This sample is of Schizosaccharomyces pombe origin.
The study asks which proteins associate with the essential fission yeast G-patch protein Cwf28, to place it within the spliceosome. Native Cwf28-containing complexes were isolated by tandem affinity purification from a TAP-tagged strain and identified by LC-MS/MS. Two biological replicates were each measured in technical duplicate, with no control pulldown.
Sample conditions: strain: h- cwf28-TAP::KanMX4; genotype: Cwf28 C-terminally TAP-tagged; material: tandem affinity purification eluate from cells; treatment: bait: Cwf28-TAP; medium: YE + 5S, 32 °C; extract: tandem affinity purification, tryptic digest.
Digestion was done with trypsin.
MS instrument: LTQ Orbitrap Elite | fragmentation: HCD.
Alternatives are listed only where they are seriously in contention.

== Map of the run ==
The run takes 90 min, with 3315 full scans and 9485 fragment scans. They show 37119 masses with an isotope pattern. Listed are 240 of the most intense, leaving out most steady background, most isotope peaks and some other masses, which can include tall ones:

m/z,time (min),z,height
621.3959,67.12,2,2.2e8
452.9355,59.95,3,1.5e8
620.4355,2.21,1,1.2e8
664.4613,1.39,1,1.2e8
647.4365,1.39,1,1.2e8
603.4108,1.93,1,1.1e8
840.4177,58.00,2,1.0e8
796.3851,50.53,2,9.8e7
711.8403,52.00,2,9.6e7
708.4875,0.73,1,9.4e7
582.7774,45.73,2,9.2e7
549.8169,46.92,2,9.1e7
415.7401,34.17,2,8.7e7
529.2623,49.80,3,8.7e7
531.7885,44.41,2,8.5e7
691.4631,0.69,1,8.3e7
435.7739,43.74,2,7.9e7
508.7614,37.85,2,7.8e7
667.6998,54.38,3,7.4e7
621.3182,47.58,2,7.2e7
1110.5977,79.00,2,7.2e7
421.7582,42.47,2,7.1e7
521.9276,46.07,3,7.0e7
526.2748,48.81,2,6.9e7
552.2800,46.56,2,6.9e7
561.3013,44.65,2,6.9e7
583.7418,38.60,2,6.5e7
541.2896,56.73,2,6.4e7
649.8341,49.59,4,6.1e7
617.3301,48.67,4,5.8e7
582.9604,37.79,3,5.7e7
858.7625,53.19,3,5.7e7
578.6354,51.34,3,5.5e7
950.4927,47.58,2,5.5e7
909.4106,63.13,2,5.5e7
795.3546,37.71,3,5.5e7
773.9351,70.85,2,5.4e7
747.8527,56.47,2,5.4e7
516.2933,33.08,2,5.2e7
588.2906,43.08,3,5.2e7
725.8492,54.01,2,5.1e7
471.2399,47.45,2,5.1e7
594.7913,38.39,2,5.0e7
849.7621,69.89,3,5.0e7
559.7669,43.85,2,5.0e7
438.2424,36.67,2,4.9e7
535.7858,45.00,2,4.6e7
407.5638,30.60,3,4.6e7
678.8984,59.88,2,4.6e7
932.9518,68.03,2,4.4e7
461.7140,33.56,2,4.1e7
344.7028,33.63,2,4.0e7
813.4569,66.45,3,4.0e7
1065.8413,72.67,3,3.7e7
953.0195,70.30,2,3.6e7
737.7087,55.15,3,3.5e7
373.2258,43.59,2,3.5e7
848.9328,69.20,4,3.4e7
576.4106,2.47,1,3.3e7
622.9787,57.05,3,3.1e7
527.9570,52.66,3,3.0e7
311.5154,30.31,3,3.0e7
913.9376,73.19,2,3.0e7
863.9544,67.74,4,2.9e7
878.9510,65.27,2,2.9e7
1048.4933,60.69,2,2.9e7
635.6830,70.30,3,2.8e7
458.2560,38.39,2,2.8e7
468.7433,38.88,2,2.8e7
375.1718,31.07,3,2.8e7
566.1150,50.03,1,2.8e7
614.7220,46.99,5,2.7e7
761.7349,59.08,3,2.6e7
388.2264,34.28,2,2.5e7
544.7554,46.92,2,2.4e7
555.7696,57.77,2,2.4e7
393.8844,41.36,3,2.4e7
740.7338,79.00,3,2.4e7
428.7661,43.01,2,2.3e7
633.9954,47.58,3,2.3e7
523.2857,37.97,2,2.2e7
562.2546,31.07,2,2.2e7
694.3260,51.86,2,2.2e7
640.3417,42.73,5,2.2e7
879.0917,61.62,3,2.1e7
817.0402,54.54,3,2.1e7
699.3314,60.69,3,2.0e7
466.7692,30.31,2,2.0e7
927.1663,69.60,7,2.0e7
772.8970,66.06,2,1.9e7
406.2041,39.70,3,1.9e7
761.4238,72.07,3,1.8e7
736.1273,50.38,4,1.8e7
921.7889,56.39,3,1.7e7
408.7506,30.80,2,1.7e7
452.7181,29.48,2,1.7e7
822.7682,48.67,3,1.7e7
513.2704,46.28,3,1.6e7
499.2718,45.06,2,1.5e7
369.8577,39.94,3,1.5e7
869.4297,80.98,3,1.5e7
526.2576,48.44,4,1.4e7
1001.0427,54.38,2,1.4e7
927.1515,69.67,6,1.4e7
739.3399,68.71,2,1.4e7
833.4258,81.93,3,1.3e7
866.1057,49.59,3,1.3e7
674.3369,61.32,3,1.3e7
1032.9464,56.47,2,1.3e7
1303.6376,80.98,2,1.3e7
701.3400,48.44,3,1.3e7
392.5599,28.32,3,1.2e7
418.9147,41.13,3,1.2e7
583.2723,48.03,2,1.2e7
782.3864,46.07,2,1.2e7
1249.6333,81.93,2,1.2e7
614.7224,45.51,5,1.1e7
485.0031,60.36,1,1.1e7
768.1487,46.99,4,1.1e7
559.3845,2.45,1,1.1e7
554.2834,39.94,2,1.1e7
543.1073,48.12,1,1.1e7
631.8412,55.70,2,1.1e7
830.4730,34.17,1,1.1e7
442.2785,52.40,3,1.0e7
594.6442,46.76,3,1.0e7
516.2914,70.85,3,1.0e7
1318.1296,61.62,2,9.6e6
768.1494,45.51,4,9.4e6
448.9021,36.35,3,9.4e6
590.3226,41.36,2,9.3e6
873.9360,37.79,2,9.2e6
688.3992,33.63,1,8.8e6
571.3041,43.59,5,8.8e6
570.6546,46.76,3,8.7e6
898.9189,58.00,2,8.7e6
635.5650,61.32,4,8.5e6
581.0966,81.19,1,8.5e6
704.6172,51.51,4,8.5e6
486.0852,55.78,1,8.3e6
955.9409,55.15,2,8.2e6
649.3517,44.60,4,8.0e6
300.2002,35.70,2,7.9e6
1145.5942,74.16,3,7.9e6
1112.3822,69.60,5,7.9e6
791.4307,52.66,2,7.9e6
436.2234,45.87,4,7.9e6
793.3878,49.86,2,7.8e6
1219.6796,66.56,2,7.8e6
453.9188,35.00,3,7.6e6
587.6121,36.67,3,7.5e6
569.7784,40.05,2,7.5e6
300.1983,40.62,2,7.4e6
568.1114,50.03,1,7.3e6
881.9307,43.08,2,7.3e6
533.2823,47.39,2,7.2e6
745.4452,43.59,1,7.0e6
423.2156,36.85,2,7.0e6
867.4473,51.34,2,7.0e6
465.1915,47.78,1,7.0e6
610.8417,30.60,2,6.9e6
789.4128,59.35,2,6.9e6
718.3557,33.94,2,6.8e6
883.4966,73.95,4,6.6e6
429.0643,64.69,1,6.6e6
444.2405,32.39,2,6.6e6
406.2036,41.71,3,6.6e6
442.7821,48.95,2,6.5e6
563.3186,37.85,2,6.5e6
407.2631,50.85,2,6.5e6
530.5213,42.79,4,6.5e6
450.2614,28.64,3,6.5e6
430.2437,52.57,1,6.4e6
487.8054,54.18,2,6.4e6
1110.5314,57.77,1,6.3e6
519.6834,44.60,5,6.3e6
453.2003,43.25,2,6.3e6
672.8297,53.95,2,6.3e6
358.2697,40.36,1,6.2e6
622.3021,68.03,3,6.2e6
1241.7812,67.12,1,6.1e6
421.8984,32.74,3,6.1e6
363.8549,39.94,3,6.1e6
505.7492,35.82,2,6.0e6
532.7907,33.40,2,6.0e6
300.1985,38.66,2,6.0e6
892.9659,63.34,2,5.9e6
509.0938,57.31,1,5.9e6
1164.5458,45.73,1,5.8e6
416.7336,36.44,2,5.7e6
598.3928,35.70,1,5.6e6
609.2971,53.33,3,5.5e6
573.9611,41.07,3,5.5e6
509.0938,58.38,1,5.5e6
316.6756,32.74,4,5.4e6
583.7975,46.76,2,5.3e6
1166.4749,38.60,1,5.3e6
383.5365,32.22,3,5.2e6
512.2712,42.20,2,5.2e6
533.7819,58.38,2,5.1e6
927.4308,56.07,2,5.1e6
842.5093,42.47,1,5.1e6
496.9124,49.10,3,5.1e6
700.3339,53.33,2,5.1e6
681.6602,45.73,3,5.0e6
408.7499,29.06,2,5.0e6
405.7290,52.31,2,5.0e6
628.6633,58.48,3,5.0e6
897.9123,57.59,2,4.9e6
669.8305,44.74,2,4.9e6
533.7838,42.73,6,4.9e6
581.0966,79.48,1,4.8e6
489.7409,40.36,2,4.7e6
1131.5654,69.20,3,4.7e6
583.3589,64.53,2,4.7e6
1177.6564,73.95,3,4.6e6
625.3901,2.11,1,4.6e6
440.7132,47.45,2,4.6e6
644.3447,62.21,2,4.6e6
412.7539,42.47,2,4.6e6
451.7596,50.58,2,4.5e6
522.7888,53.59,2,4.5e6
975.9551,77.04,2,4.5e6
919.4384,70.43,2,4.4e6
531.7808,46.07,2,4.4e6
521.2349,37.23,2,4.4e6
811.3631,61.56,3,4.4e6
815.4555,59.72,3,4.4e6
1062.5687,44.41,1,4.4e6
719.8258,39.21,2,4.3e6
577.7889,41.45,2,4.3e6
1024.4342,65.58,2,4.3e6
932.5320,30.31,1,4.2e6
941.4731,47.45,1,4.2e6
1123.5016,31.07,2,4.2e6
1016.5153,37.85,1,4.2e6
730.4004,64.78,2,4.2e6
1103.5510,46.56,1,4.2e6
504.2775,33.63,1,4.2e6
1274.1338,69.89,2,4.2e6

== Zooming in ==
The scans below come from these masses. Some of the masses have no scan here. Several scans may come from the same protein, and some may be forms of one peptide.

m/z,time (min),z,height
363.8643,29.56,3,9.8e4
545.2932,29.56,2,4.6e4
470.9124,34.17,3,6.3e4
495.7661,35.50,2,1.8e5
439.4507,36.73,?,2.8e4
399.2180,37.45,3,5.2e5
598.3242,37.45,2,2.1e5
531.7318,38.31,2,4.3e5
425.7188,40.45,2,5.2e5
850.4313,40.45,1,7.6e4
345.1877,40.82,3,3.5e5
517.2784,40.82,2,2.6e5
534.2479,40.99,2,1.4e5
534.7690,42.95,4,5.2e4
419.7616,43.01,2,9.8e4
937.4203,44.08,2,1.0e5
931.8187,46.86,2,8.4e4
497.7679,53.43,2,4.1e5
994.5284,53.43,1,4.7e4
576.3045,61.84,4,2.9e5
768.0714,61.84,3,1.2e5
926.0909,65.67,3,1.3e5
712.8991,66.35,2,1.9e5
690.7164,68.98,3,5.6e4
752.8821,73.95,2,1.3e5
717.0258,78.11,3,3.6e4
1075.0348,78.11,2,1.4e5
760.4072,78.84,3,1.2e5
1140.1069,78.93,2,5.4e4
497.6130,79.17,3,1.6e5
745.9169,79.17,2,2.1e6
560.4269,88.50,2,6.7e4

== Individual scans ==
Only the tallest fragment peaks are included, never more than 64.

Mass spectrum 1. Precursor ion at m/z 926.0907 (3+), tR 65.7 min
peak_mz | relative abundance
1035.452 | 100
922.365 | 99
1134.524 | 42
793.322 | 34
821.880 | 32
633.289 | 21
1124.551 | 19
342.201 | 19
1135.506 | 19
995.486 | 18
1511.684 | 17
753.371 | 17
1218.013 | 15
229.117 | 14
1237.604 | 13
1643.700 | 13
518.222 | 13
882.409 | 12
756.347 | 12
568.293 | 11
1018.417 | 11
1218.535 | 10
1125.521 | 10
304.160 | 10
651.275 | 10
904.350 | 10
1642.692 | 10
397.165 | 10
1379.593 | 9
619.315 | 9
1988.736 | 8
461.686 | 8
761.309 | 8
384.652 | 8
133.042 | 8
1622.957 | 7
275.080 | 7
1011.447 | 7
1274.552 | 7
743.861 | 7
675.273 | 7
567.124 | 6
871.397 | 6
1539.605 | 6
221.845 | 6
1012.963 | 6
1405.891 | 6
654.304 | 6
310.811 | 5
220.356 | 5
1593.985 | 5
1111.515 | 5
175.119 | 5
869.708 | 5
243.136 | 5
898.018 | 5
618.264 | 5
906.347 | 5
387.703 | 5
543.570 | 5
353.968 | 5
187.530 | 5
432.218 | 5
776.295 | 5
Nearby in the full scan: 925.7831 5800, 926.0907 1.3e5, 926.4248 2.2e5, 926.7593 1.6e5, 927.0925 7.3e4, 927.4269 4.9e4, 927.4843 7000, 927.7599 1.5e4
Putative peptide: IDLPEGQEIELC[+57.0215]NMVIEC[+57.0215]NSQER (confident)
Peak assignments:
1035.452 y8
922.365 y7
1134.524 y9
793.322 y6
633.289 y5
1124.551 b10
342.201 b3
995.486 b9
1511.684 b13
753.371 b7
1218.013 y20++
229.117 b2
1237.604 b11
518.222 y8++
882.409 b8
568.293 b5
1018.417 y8-NH3
304.160 y2
904.350 y7-H2O
397.165 y6++
1379.593 y11
461.686 y7++
761.309 y12-H2O++
133.042 Imm-C(cam)
275.080 int. C[+57.0215]N
1274.552 y21++
1539.605 y12
654.304 int. PEGQEI
175.119 y1
432.218 y3
776.295 y6-NH3

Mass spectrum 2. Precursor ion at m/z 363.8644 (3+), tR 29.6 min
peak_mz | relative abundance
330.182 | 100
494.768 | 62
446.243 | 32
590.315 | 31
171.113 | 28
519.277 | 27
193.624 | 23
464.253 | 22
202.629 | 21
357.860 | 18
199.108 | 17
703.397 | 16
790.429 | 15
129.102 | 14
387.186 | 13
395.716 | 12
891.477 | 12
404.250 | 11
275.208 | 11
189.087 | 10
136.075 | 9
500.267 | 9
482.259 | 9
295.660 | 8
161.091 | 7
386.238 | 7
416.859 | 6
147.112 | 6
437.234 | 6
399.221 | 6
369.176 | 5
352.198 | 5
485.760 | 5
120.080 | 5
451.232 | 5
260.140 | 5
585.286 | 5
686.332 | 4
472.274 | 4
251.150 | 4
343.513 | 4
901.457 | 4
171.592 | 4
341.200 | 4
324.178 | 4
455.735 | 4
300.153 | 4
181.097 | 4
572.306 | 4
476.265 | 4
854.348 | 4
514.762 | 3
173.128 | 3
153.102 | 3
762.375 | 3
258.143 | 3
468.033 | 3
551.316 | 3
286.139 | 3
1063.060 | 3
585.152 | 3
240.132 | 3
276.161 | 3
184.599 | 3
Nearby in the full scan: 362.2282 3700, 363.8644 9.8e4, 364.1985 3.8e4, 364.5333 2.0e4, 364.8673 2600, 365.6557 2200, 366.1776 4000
Putative peptide: TPTSLADEKK (confident)
Peak assignments:
330.182 y9+++
494.768 y9++
446.243 y8++
590.315 y5
171.113 a2
519.277 y4
193.624 y3-H2O++
202.629 y3++
357.860 parent-H2O+++
199.108 b2
703.397 y6
790.429 y7
129.102 y1-H2O
387.186 b4
395.716 y7++
891.477 y8
404.250 y3
275.208 y2
189.087 int. TS
500.267 b5
482.259 b5-H2O
295.660 y5++
161.091 int. TS-CO
386.238 y3-H2O
147.112 y1
437.234 y8-H2O++
399.221 int. PTSL
369.176 b4-H2O
352.198 y6++
485.760 y9-H2O++
260.140 y4++
585.286 int. PTSLAD
686.332 b7
472.274 a5
300.153 b3
181.097 b2-H2O
572.306 y5-H2O
258.143 int. EK
286.139 int. PTS
240.132 int. EK-H2O

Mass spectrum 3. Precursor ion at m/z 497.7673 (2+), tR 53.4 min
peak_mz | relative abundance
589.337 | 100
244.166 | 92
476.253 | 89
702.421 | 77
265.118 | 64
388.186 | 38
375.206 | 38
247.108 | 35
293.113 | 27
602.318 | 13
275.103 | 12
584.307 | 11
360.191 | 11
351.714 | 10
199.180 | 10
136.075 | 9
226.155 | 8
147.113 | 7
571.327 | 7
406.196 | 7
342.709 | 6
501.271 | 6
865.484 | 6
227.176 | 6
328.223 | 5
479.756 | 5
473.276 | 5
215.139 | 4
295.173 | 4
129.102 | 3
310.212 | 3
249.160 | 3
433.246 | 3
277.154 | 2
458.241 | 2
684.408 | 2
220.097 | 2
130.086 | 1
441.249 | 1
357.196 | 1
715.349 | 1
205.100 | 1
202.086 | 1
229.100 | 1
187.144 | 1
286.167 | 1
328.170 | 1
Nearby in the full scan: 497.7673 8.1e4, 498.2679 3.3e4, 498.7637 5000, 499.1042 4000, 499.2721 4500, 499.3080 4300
Putative peptide: EYLLTMPK (confident)
Peak assignments:
589.337 y5
244.166 y2
476.253 y4
702.421 y6
265.118 a2
388.186 b3-H2O
375.206 y3
293.113 b2
602.318 b5-H2O
275.103 b2-H2O
351.714 y6++
199.180 int. LL-CO
136.075 Imm-Y
226.155 y2-H2O
147.113 y1
571.327 y5-H2O
406.196 b3
342.709 y6-H2O++
501.271 b4-H2O
865.484 y7
227.176 int. LL
328.223 int. LLT
215.139 int. LT
295.173 y5++
129.102 y1-H2O
310.212 int. LLT-H2O
249.160 int. YL-CO
433.246 y7++
277.154 int. YL
458.241 y4-H2O
684.408 y6-H2O
130.086 y1-NH3
357.196 y3-H2O
229.100 int. MP
187.144 int. LT-CO
286.167 y5-H2O++

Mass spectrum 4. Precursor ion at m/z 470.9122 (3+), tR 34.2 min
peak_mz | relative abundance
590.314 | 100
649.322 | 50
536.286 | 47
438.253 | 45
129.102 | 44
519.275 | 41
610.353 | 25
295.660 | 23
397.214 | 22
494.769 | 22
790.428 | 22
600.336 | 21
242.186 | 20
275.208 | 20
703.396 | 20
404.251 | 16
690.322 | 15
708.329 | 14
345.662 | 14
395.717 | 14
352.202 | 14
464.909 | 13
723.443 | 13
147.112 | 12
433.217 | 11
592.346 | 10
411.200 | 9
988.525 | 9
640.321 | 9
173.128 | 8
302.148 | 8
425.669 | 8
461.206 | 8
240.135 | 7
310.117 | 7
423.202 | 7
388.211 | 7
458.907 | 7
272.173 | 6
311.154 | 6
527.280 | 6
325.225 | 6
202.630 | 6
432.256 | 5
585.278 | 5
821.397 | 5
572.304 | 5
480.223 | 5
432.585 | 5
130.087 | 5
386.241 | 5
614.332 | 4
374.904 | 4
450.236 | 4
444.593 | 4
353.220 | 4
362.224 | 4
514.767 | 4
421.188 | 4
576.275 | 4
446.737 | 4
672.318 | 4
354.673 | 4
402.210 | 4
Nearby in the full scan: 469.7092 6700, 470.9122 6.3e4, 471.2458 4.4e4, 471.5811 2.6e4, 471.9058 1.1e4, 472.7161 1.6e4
Compared with scan 2, the neutral mass is about 321.14 Da heavier. Shared peaks include scan 2's y4, y5, y5++, y6, y6++, y7, y7++ and y9++. Shifted by that mass: scan 2's b4 to 708.329 (b6 here).
Putative peptide: IKT[+79.9663]PTSLADEKK (confident)
Peak assignments:
590.314 y5
649.322 y11++
536.286 y10-H3PO4++
438.253 parent-H3PO4+++
129.102 y1-H2O
519.275 y4
610.353 b6-H3PO4
295.660 y5++
494.769 y9++
790.428 y7
600.336 y11-H3PO4++
242.186 b2
275.208 y2
703.396 y6
404.251 y3
690.322 b6-H2O
708.329 b6
345.662 b6-H2O++
395.717 y7++
352.202 y6++
464.909 parent-H2O+++
723.443 b7-H3PO4
147.112 y1
433.217 y11+++
988.525 y9
640.321 y11-H2O++
302.148 b5-H2O++
310.117 int. KT[+79.9663]
423.202 b3
311.154 b5++
325.225 b3-H3PO4
202.630 y3++
585.278 y10++
572.304 y5-H2O
130.087 y1-NH3
386.241 y3-H2O
362.224 b7-H3PO4++
576.275 y10-H2O++
446.737 b8++
354.673 b6++
402.210 b7-H2O++

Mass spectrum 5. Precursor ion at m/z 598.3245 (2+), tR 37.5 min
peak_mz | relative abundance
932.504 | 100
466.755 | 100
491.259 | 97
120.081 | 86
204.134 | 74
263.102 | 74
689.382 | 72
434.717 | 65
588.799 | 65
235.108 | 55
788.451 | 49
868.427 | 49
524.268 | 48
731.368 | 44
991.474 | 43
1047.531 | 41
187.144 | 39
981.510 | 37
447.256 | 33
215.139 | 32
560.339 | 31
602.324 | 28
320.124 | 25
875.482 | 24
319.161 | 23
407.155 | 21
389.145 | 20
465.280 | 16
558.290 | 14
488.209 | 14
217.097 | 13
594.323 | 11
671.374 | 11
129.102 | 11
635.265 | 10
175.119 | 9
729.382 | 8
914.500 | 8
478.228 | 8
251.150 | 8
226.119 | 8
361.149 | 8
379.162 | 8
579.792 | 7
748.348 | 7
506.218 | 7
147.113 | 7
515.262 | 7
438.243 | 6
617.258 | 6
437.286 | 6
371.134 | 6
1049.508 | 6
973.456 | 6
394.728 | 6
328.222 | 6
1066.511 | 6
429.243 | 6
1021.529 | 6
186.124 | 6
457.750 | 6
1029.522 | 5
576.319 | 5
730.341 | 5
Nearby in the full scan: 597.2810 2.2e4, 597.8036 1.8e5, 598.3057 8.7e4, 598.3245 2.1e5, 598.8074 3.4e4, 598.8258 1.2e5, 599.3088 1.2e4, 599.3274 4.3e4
Putative peptide: TILHEGQLER (confident)
Peak assignments:
491.259 y8++
434.717 y7++
868.427 y7
731.368 y6
187.144 a2
981.510 y8
215.139 b2
602.324 y5
465.280 b4
594.323 b5
175.119 y1
437.286 a4
328.222 b3
1021.529 b9
Probably co-isolated: FDGSVEIKDGK, 2+, precursor 597.80. Ions: y1 147.113, y2 204.134, b2 263.102, y3 319.161, b3 320.124, b4 407.155, y4 447.256, y5 560.339, b6 635.265, y6 689.382, b7 748.348, y7 788.451, y8 875.482, y9 932.504, b9 991.474, y10 1047.531

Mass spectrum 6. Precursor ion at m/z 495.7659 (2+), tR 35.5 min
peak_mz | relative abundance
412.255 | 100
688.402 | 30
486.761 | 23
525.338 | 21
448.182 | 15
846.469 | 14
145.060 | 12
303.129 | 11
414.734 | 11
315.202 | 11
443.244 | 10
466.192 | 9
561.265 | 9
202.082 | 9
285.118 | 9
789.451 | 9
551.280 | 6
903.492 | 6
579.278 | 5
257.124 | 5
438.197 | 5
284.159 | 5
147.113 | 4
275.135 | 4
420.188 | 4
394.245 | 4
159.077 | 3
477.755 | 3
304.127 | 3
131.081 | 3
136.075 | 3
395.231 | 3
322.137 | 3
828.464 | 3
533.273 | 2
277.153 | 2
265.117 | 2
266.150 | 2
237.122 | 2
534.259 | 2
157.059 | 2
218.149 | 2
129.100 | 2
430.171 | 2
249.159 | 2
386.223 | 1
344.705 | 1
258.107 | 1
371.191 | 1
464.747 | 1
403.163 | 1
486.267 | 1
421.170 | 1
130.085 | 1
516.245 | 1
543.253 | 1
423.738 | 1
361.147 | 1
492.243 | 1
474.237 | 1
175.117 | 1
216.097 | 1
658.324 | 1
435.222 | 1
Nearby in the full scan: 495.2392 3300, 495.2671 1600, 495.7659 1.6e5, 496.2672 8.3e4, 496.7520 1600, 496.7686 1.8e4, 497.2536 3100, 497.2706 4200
Putative peptide: SGGTYIPPAK (confident)
Peak assignments:
412.255 y4
688.402 y6
486.761 parent-H2O++
525.338 y5
448.182 b5-H2O
846.469 y8
145.060 b2
303.129 b4
414.734 y8-H2O++
315.202 y3
443.244 y9-H2O++
466.192 b5
561.265 b6-H2O
202.082 b3
285.118 b4-H2O
789.451 y7
551.280 a6
903.492 y9
579.278 b6
438.197 a5
147.113 y1
275.135 a4
394.245 y4-H2O
159.077 int. GT
304.127 int. GTY-H2O
131.081 int. GT-CO
136.075 Imm-Y
395.231 y7++
322.137 int. GTY
828.464 y8-H2O
277.153 int. YI
265.117 int. TY
266.150 int. PPA
237.122 int. TY-CO
218.149 y2
129.100 y1-H2O
249.159 int. YI-CO
386.223 y7-H2O++
344.705 y6++
130.085 y1-NH3
423.738 y8++
216.097 int. GGT
658.324 b7-H2O
435.222 int. GTYI

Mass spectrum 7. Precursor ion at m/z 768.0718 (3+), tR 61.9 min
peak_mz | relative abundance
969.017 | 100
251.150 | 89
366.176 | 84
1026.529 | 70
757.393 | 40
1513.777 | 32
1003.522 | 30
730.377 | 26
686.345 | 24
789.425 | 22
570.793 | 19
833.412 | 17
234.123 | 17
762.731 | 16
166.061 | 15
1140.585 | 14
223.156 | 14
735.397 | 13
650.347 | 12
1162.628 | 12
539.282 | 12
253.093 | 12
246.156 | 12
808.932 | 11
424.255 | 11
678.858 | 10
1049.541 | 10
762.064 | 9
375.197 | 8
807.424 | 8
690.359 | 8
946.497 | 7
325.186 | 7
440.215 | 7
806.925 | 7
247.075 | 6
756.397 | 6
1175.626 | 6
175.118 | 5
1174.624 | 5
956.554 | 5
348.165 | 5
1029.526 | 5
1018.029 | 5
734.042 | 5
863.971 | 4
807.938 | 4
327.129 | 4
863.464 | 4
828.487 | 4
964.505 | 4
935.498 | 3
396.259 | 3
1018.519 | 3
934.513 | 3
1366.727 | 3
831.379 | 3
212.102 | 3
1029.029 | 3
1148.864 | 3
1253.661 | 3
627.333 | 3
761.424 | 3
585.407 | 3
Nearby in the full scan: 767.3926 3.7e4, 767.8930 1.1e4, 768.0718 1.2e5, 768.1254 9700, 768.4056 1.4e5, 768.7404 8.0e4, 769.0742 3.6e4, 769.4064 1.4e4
Putative peptide: LHDPNLVPYLHGLFPVDEAR (confident)
Peak assignments:
969.017 y17++
251.150 b2
366.176 b3
1026.529 y18++
757.393 y13++
1513.777 y13
1003.522 y9
730.377 y19+++
686.345 y6
789.425 b7
570.793 y10++
833.412 y7
1140.585 y10
223.156 a2
735.397 b13++
650.347 b11++
1162.628 b10
253.093 int. HD
246.156 y2
808.932 b14++
424.255 int. PNLV
678.858 b12++
1049.541 b9
762.064 parent-H2O+++
375.197 y3
807.424 y14++ 13C
690.359 b6
946.497 y8
325.186 int. PNL
440.215 int. DPNL
806.925 y14++
175.118 y1
348.165 b3-H2O
1029.526 b18++ 13C
863.971 y15++ 13C
327.129 int. DPN
863.464 y15++
964.505 b17++
212.102 int. PN
1029.029 b18++
1253.661 y11
627.333 y11++
761.424 a7

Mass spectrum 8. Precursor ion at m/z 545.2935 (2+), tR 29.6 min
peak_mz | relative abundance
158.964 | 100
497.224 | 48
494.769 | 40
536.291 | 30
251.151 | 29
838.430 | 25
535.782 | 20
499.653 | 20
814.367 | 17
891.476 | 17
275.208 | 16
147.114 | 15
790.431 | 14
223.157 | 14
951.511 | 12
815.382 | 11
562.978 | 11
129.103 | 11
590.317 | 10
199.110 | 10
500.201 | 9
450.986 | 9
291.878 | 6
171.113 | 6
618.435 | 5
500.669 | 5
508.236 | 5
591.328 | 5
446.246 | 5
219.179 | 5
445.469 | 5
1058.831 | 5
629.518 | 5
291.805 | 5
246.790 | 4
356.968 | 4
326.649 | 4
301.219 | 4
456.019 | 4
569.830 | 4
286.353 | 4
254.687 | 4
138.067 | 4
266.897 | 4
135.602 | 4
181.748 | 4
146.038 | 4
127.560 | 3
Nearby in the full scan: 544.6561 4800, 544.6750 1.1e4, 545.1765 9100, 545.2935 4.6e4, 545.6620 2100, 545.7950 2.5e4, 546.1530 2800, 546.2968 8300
The same neutral mass as scan 2, in a different charge state and at about the same time. Shared peaks include scan 2's b2, y1, y2, y5, y7, y8, y8++ and y9++.
Putative peptide: TPTSLADEKK (confident)
Peak assignments:
494.769 y9++
536.291 parent-H2O++
891.476 y8
275.208 y2
147.114 y1
790.431 y7
815.382 b8
129.103 y1-H2O
590.317 y5
199.110 b2
171.113 a2
446.246 y8++

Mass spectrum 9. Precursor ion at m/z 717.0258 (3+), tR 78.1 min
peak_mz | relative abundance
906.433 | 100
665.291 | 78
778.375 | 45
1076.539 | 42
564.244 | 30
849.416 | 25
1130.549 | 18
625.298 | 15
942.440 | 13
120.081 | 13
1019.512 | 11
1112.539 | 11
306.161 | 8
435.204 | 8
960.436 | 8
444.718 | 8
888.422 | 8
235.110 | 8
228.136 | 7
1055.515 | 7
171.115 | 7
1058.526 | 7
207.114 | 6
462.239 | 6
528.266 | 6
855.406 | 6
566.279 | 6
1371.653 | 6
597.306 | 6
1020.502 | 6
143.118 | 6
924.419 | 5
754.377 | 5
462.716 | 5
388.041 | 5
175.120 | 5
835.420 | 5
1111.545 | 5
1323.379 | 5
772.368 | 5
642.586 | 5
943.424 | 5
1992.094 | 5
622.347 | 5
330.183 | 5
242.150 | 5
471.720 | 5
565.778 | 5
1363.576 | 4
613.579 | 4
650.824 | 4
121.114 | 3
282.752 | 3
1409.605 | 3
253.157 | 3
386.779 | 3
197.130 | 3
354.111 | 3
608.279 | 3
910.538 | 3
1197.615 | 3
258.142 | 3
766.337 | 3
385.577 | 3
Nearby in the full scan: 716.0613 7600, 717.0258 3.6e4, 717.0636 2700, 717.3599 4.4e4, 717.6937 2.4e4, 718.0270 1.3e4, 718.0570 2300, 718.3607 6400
Putative peptide: FSINYFTSIGLGALTEEMR (confident)
Peak assignments:
906.433 y8
665.291 y5
778.375 y6
1076.539 y10
564.244 y4
849.416 y7
1130.549 b10
625.298 b5
942.440 b8-H2O
120.081 Imm-F
1019.512 y9
1112.539 b10-H2O
306.161 y2
435.204 y3
960.436 b8
444.718 y8-H2O++
888.422 y8-H2O
235.110 b2
228.136 int. IN
1055.515 b9-H2O
1058.526 y10-H2O
207.114 a2
462.239 b4
855.406 b7-H2O
597.306 a5
754.377 y14-NH3++
175.120 y1
835.420 y15-H2O++
772.368 b6
943.424 b8-NH3
330.183 b3-H2O
242.150 int. LGA
608.279 b5-NH3
258.142 int. SIG

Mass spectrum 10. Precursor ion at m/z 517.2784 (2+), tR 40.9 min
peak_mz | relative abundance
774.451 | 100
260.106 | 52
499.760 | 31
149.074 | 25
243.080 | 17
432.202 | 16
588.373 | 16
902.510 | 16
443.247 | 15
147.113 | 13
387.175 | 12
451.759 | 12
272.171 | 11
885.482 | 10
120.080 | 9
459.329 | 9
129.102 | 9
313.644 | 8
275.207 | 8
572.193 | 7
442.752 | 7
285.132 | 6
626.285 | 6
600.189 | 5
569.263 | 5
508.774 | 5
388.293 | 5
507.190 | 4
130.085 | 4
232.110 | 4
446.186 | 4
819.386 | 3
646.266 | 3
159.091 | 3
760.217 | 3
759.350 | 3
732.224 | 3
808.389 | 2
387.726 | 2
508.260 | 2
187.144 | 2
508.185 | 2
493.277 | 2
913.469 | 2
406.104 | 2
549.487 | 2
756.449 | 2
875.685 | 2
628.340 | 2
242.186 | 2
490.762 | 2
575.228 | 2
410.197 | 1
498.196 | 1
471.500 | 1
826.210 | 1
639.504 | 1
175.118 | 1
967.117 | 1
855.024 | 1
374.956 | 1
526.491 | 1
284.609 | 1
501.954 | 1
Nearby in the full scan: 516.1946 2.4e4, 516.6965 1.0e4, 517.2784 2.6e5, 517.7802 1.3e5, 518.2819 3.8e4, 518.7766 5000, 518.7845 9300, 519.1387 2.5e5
Putative peptide: MQWEALKK (confident)
Peak assignments:
774.451 y6
260.106 b2
243.080 b2-NH3
588.373 y5
902.510 y7
443.247 y7-NH3++
147.113 y1
451.759 y7++
885.482 y7-NH3
459.329 y4
129.102 y1-H2O
275.207 y2
442.752 y7-H2O++
388.293 y3
130.085 y1-NH3
232.110 a2
446.186 b3
646.266 b5
159.091 Imm-W
759.350 b6
387.726 y6++
242.186 int. LK
575.228 b4

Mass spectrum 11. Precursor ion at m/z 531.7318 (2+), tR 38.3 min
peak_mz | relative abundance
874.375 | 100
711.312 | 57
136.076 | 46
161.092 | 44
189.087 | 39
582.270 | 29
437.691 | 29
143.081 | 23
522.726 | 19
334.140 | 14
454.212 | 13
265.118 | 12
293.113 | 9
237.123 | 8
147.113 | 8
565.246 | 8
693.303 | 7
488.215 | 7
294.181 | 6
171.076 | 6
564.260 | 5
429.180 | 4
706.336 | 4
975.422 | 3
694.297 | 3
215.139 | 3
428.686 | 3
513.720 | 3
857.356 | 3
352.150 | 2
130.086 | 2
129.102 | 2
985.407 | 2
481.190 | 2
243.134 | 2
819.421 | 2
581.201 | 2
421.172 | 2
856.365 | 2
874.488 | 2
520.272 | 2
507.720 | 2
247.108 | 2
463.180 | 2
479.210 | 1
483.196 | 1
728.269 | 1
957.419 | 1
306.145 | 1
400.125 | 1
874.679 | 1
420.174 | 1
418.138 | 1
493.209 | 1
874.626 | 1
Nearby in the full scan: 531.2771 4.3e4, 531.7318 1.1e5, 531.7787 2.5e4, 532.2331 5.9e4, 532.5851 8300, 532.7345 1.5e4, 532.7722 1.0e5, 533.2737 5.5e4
Putative peptide: STYEQC[+57.0215]FK (confident)
Peak assignments:
874.375 y6
711.312 y5
136.076 Imm-Y
161.092 a2
189.087 b2
582.270 y4
437.691 y6++
522.726 parent-H2O++
334.140 b3-H2O
454.212 y3
265.118 int. TY
293.113 int. YE
237.123 int. TY-CO
147.113 y1
565.246 y4-NH3
693.303 y5-H2O
488.215 y7++
294.181 y2
171.076 b2-H2O
564.260 y4-H2O
429.180 y6-NH3++
975.422 y7
428.686 y6-H2O++
857.356 y6-NH3
352.150 b3
130.086 y1-NH3
129.102 y1-H2O
481.190 b4
581.201 int. YEQC[+57.0215]
421.172 int. YEQ
856.365 y6-H2O
247.108 int. TY-H2O
463.180 b4-H2O
479.210 y7-H2O++
957.419 y7-H2O
400.125 int. EQC[+57.0215]-H2O
418.138 int. EQC[+57.0215]

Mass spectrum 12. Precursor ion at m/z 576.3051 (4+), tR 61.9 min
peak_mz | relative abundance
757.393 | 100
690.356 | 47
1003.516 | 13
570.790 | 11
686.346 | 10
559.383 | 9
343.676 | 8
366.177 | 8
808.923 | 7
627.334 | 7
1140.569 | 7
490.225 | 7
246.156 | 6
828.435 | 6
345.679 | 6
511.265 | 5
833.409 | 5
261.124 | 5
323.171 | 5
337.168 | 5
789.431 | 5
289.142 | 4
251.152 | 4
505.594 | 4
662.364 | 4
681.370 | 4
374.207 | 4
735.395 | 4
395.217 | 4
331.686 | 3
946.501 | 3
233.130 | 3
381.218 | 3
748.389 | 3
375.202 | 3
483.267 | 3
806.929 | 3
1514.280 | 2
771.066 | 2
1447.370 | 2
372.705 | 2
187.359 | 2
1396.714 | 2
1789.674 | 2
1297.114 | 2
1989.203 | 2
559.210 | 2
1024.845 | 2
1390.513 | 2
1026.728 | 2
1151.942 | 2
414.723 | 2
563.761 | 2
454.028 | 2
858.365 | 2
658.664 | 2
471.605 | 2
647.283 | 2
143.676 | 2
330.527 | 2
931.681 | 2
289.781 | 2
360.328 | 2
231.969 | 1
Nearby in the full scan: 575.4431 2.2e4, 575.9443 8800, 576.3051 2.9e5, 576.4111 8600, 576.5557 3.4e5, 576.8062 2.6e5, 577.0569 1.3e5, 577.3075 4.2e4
Same neutral mass as scan 7, at another charge and at about the same time. Shared peaks include that scan's y7, y8, y9, y10, y10++, y11++, y13++ and y14++.
Putative peptide: LHDPNLVPYLHGLFPVDEAR (confident)
Peak assignments:
757.393 y13++
690.356 b6
1003.516 y9
570.790 y10++
686.346 y6
343.676 y6++
366.177 b3
808.923 b14++
627.334 y11++
1140.569 y10
490.225 y4
246.156 y2
345.679 b6++
511.265 int. PYLH
833.409 y7
261.124 int. PY
337.168 b6-NH3++
789.431 b7
289.142 b5++
251.152 b2
662.364 a6
681.370 int. PYLHGL
374.207 int. PYL
735.395 b13++
395.217 b7++
946.501 y8
233.130 int. PY-CO
748.389 y13-H2O++
375.202 y3
806.929 y14++

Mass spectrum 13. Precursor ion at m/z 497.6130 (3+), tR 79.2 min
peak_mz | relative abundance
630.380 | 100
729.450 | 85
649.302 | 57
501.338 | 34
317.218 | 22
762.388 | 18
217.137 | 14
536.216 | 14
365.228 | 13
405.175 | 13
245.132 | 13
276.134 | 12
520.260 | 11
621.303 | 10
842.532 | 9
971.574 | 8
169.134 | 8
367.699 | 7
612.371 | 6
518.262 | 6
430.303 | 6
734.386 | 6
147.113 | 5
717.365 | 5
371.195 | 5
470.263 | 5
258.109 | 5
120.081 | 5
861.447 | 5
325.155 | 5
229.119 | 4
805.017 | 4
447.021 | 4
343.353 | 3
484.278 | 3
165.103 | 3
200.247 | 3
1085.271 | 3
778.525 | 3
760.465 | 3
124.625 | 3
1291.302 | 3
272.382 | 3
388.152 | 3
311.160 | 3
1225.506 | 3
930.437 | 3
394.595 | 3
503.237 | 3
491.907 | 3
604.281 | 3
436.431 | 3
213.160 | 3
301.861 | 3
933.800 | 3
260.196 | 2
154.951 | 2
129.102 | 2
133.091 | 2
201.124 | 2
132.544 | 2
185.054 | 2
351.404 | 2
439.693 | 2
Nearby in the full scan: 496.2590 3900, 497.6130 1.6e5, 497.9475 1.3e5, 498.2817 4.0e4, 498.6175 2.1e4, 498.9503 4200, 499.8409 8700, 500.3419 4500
Putative peptide: IMFQEIVEALGLK (confident)
Peak assignments:
630.380 y6
729.450 y7
649.302 b5
501.338 y5
317.218 y3
762.388 b6
217.137 a2
536.216 int. MFQE
365.228 y7++
405.175 int. FQE
245.132 b2
276.134 int. FQ
520.260 b4
621.303 a5
842.532 y8
971.574 y9
612.371 y6-H2O
518.262 int. FQEI
430.303 y4
734.386 a6
147.113 y1
470.263 int. QEIV
258.109 int. QE
120.081 Imm-F
861.447 b7
229.119 int. VE
213.160 int. IV
260.196 y2
129.102 y1-H2O
201.124 int. VE-CO

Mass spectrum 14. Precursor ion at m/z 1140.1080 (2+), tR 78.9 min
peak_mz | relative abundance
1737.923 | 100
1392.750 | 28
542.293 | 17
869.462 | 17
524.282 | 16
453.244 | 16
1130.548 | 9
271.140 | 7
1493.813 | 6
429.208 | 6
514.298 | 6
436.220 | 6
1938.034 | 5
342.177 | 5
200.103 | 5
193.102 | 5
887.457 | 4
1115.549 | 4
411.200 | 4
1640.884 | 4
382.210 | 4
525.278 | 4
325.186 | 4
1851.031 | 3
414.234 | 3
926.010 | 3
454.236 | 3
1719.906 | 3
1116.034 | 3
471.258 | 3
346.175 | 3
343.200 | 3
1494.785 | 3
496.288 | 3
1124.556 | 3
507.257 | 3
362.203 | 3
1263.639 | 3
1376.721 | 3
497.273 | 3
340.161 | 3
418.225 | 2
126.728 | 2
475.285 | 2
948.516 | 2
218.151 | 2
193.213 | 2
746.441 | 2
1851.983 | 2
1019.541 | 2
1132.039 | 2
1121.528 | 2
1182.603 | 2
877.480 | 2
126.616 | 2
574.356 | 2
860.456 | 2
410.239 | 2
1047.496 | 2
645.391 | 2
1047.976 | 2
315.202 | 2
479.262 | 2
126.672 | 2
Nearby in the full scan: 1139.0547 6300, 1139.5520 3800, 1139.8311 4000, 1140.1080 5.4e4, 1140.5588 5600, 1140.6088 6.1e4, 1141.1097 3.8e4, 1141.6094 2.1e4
Putative peptide: AQAASLPFTPIYAAMTAVINTK (confident)
Peak assignments:
1737.923 y16
1392.750 y13
542.293 b6
869.462 y16++
524.282 b6-H2O
271.140 b3
1493.813 y14
429.208 b5
514.298 a6
1938.034 y18
342.177 b4
200.103 b2
887.457 b9
411.200 b5-H2O
1640.884 y15
926.010 y17++
1719.906 y16-H2O
346.175 int. PFT
362.203 y3
475.285 y4
948.516 y9
746.441 y7
1019.541 y10
1182.603 y11
877.480 y8
574.356 y5
860.456 y8-NH3
645.391 y6

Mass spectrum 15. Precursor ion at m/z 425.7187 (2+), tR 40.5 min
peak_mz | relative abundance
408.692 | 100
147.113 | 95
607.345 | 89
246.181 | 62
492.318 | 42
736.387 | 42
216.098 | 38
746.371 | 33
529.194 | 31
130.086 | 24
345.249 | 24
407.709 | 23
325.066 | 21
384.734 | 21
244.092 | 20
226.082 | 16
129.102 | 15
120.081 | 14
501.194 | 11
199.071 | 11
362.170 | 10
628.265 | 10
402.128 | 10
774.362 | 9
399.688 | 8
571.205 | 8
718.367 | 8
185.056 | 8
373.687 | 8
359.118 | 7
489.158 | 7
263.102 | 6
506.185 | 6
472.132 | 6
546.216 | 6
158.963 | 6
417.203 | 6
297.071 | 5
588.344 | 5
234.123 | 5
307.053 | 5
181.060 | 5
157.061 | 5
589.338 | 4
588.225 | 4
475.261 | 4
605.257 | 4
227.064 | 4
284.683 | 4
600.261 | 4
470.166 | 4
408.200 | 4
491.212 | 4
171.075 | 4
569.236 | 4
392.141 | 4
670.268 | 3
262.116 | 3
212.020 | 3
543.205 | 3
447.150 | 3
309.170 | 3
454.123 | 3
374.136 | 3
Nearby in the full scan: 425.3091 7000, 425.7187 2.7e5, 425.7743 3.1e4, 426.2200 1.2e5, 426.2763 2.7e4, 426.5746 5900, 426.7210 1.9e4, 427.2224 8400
Putative peptide: NEDFVVK (confident)
Peak assignments:
147.113 y1
607.345 y5
246.181 y2
492.318 y4
736.387 y6
216.098 a2
130.086 y1-NH3
345.249 y3
244.092 b2
226.082 b2-H2O
129.102 y1-H2O
120.081 Imm-F
362.170 int. DFV
359.118 b3
489.158 b4-NH3
263.102 int. DF
506.185 b4
417.203 parent-NH3++
589.338 y5-H2O
588.225 b5-NH3
605.257 b5
227.064 b2-NH3
491.212 int. EDFV

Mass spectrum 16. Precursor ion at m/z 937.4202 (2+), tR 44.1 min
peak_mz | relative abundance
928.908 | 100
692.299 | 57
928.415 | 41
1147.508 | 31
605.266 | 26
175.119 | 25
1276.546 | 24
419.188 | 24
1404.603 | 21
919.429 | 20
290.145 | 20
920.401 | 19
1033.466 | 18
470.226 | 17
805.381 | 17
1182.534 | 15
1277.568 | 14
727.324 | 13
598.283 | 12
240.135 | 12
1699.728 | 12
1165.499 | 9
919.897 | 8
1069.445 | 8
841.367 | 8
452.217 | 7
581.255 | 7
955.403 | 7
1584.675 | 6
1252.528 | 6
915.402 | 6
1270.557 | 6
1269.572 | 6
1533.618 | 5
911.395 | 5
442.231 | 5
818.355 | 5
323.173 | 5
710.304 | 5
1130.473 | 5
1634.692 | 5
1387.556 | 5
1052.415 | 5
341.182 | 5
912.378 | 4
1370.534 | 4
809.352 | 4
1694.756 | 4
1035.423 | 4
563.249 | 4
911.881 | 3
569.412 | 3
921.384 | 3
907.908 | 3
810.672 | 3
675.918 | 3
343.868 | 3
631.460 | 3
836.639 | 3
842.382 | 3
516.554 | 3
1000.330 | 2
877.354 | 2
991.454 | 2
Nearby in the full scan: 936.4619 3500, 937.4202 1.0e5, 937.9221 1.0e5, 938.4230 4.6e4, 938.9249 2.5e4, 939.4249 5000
Putative peptide: [-17.0265]-QKTEQENNNLSWEDR (confident)
Peak assignments:
928.908 parent-NH3++
692.299 y5
928.415 parent-H2O++
1147.508 y9
605.266 y4
175.119 y1
1276.546 y10
419.188 y3
1404.603 y11
919.429 y7
290.145 y2
1033.466 y8
470.226 b4
805.381 y6
1182.534 b10
727.324 b6
598.283 b5
240.135 b2
1699.728 b14
1165.499 b10-NH3
1069.445 b9
841.367 b7
452.217 b4-H2O
581.255 b5-NH3
955.403 b8
1584.675 b13
1252.528 b11-NH3
1269.572 b11
442.231 a4
323.173 b3-H2O
710.304 b6-NH3
1130.473 y9-NH3
1634.692 y13
1052.415 b9-NH3
341.182 b3
809.352 y13-NH3++

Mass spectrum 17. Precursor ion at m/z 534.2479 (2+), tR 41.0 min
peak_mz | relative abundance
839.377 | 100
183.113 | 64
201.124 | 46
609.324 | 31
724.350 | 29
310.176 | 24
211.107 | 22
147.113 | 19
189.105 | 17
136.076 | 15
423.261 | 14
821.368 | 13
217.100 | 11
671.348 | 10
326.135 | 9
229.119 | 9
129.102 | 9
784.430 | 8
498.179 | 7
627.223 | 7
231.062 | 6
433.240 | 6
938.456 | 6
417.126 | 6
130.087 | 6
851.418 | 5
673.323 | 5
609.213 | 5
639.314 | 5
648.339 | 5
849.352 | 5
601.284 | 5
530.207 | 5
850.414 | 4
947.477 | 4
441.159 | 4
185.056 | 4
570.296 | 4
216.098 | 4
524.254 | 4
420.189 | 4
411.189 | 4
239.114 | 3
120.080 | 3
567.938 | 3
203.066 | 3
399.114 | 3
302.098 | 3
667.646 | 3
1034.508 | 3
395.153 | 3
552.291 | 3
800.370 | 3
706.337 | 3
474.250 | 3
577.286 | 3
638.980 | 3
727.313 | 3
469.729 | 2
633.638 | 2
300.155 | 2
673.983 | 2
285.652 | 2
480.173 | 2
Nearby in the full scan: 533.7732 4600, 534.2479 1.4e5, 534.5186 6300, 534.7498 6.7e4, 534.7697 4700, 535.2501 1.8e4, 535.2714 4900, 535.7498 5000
Putative peptide: EVDDGELYK (confident)
Peak assignments:
839.377 y7
201.124 a2
609.324 y5
724.350 y6
310.176 y2
211.107 b2-H2O
147.113 y1
136.076 Imm-Y
423.261 y3
821.368 y7-H2O
326.135 b3-H2O
229.119 b2
129.102 y1-H2O
498.179 b5-H2O
627.223 b6-H2O
231.062 int. DD
938.456 y8
417.126 int. DDGE
130.087 y1-NH3
441.159 b4-H2O
420.189 y7++
411.189 y7-H2O++
203.066 int. DD-CO
302.098 int. DGE
706.337 y6-H2O
469.729 y8++
300.155 int. GEL

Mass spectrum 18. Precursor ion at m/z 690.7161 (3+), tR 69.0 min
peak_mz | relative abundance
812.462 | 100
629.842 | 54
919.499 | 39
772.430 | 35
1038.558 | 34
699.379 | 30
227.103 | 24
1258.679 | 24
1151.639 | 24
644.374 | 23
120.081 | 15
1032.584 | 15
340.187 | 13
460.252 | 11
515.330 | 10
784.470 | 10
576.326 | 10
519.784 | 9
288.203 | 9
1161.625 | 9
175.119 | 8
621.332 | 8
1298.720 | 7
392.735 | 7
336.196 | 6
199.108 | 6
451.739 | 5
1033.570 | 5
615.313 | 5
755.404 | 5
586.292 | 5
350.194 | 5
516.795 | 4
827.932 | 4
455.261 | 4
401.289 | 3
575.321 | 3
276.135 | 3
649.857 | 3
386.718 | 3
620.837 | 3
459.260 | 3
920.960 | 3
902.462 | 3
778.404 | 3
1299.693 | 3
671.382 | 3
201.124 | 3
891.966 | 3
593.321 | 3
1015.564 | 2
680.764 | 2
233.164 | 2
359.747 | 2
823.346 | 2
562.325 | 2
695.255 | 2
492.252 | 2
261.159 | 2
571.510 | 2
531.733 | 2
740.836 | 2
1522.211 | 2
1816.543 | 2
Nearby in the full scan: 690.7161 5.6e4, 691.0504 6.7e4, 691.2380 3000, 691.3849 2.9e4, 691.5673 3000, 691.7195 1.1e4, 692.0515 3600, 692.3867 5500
Putative peptide: SNIRDIIPELFQENIIR (confident)
Peak assignments:
812.462 b7
629.842 y10++
919.499 y7
772.430 y6
1038.558 b9
699.379 b6
227.103 int. PE
1258.679 y10
1151.639 b10
644.374 y5
120.081 Imm-F
1032.584 y8
340.187 int. IPE
460.252 y7++
515.330 y4
784.470 a7
576.326 b10++
519.784 b9++
288.203 y2
1161.625 y9
175.119 y1
621.332 y10-NH3++
1298.720 b11
199.108 int. PE-CO
451.739 y7-NH3++
615.313 int. PELFQ
755.404 y6-NH3
586.292 b5
350.194 b6++
516.795 y8++
455.261 b8++
401.289 y3
276.135 int. FQ
649.857 b11++
386.718 y6++
620.837 y10-H2O++
778.404 b13++
671.382 a6
891.966 b15++
1015.564 y8-NH3
233.164 int. LF-CO
261.159 int. LF

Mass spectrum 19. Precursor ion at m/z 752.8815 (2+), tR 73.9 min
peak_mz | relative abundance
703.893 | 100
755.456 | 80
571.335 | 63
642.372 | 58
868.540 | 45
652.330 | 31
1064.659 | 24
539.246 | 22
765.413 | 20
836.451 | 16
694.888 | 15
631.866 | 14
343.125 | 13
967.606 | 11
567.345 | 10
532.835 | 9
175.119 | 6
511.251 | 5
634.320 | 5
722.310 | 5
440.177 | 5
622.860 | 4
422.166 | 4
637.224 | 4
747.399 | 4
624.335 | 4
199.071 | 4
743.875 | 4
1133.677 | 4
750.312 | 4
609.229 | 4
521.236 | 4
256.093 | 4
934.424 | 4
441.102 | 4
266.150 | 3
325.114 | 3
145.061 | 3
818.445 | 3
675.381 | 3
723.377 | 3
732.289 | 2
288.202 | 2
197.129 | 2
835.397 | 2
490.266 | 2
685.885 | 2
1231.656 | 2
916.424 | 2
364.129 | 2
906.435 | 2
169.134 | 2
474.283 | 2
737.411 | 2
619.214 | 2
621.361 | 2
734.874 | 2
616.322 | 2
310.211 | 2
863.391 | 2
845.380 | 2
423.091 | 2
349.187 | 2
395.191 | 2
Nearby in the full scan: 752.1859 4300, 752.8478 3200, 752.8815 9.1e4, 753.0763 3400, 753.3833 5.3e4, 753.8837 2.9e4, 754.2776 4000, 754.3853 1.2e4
Putative peptide: GSES[+79.9663]PVILAPWLR (confident)
Peak assignments:
703.893 parent-H3PO4++
755.456 y6
571.335 y4
642.372 y5
868.540 y7
652.330 b7-H3PO4
1064.659 y9
539.246 b6-H3PO4
765.413 b8-H3PO4
836.451 b9-H3PO4
631.866 y11-H3PO4++
343.125 b4-H3PO4
967.606 y8
567.345 y10-H3PO4++
532.835 y9++
175.119 y1
722.310 a7
440.177 b5-H3PO4
637.224 b6
743.875 parent-H2O++
1133.677 y10-H3PO4
750.312 b7
609.229 a6
256.093 b3-H2O
934.424 b9
441.102 b4
145.061 b2
675.381 y12-H3PO4++
732.289 b7-H2O
288.202 y2
197.129 int. PV
835.397 a8
1231.656 y10
916.424 b9-H2O
364.129 int. S[+79.9663]PV
906.435 a9
169.134 int. PV-CO
474.283 y3
619.214 b6-H2O
310.211 int. PVI
863.391 b8
845.380 b8-H2O
423.091 b4-H2O

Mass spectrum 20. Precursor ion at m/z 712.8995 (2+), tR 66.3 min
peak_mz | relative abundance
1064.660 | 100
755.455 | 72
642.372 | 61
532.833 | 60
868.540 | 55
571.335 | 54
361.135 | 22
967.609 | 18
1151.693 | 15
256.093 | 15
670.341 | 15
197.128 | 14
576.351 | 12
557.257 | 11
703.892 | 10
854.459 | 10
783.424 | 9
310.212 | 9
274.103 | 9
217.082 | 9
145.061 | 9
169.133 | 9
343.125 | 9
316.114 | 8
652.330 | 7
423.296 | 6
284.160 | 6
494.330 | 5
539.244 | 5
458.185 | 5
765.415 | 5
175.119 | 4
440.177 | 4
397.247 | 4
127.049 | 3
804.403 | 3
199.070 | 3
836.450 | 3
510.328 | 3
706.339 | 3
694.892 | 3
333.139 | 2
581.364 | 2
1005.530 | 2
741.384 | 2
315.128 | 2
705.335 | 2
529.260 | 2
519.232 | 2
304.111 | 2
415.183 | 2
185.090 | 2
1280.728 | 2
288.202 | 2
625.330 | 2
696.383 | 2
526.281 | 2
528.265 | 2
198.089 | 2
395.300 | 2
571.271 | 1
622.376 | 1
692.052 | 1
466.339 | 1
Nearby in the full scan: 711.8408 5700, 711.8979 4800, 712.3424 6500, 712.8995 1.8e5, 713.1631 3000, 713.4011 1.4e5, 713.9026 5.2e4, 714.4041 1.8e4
Against scan 19, this peptide measures about 79.96 Da lighter. Recurring here: scan 19's y2, y4, y5, y6, y7, y8, y9 and y9++. Moved by the same mass: that scan's b4 to 361.135, b6 to 557.257, b7 to 670.341, b8 to 783.424, b9 to 854.459.
Putative peptide: GSESPVILAPWLR (confident)
Peak assignments:
1064.660 y9
755.455 y6
642.372 y5
532.833 y9++
868.540 y7
571.335 y4
361.135 b4
967.609 y8
1151.693 y10
256.093 b3-H2O
670.341 b7
197.128 int. PV
576.351 y10++
557.257 b6
703.892 parent-H2O++
854.459 b9
783.424 b8
310.212 int. PVI
274.103 b3
217.082 int. SE
145.061 b2
169.133 int. PV-CO
343.125 b4-H2O
652.330 b7-H2O
423.296 int. PVIL
284.160 int. SPV
494.330 int. PVILA
539.244 b6-H2O
458.185 b5
765.415 b8-H2O
175.119 y1
440.177 b5-H2O
397.247 int. SPVI
127.049 b2-H2O
199.070 int. SE-H2O
836.450 b9-H2O
333.139 a4
529.260 a6
304.111 int. SES
185.090 int. SP
1280.728 y11
288.202 y2

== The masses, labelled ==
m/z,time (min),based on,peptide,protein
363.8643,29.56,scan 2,TPTSLADEKK,cwf22
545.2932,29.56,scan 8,TPTSLADEKK,cwf22
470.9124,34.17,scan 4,IKT[+79.9663]PTSLADEKK,cwf22
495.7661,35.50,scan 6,SGGTYIPPAK,cwf22
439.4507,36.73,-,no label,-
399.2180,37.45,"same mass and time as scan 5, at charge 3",TILHEGQLER,cwf22
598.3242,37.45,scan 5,TILHEGQLER,cwf22
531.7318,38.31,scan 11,STYEQC[+57.0215]FK,cwf22
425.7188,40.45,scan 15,NEDFVVK,cwf22
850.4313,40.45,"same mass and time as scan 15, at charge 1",NEDFVVK,cwf22
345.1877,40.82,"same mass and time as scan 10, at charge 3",MQWEALKK,cwf22
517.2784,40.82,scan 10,MQWEALKK,cwf22
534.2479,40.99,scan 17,EVDDGELYK,cwf22
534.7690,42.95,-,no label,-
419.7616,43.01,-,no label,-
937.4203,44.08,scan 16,[-17.0265]-QKTEQENNNLSWEDR,cwf22
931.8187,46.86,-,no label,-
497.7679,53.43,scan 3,EYLLTMPK,cwf22
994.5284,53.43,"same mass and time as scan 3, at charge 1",EYLLTMPK,cwf22
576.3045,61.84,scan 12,LHDPNLVPYLHGLFPVDEAR,cwf22
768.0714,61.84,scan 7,LHDPNLVPYLHGLFPVDEAR,cwf22
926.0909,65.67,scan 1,IDLPEGQEIELC[+57.0215]NMVIEC[+57.0215]NSQER,cwf22
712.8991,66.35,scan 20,GSESPVILAPWLR,cwf22
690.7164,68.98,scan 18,SNIRDIIPELFQENIIR,cwf22
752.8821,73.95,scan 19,GSES[+79.9663]PVILAPWLR,cwf22
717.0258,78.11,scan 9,FSINYFTSIGLGALTEEMR,cwf22
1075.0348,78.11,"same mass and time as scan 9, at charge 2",FSINYFTSIGLGALTEEMR,cwf22
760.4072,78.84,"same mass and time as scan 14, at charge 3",AQAASLPFTPIYAAMTAVINTK,cwf22
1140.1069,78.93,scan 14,AQAASLPFTPIYAAMTAVINTK,cwf22
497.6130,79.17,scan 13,IMFQEIVEALGLK,cwf22
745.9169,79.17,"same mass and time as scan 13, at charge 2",IMFQEIVEALGLK,cwf22
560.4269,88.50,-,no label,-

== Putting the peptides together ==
- Scans 1, 2, 3, 4, 5, 6, 7, 8, 9, 10, 11, 12, 13, 14, 15, 16, 17, 18, 19 and 20: 17 peptides of Pre-mRNA-splicing factor cwf22 (cwf22, Q9P6R9). These scans cover residues 34-48, 60-71, 90-99, 118-125, 137-153, 165-186, 282-291, 436-458, 480-487, 542-554, 560-579, 583-609, 839-845 and 850-871 of its 887 residues.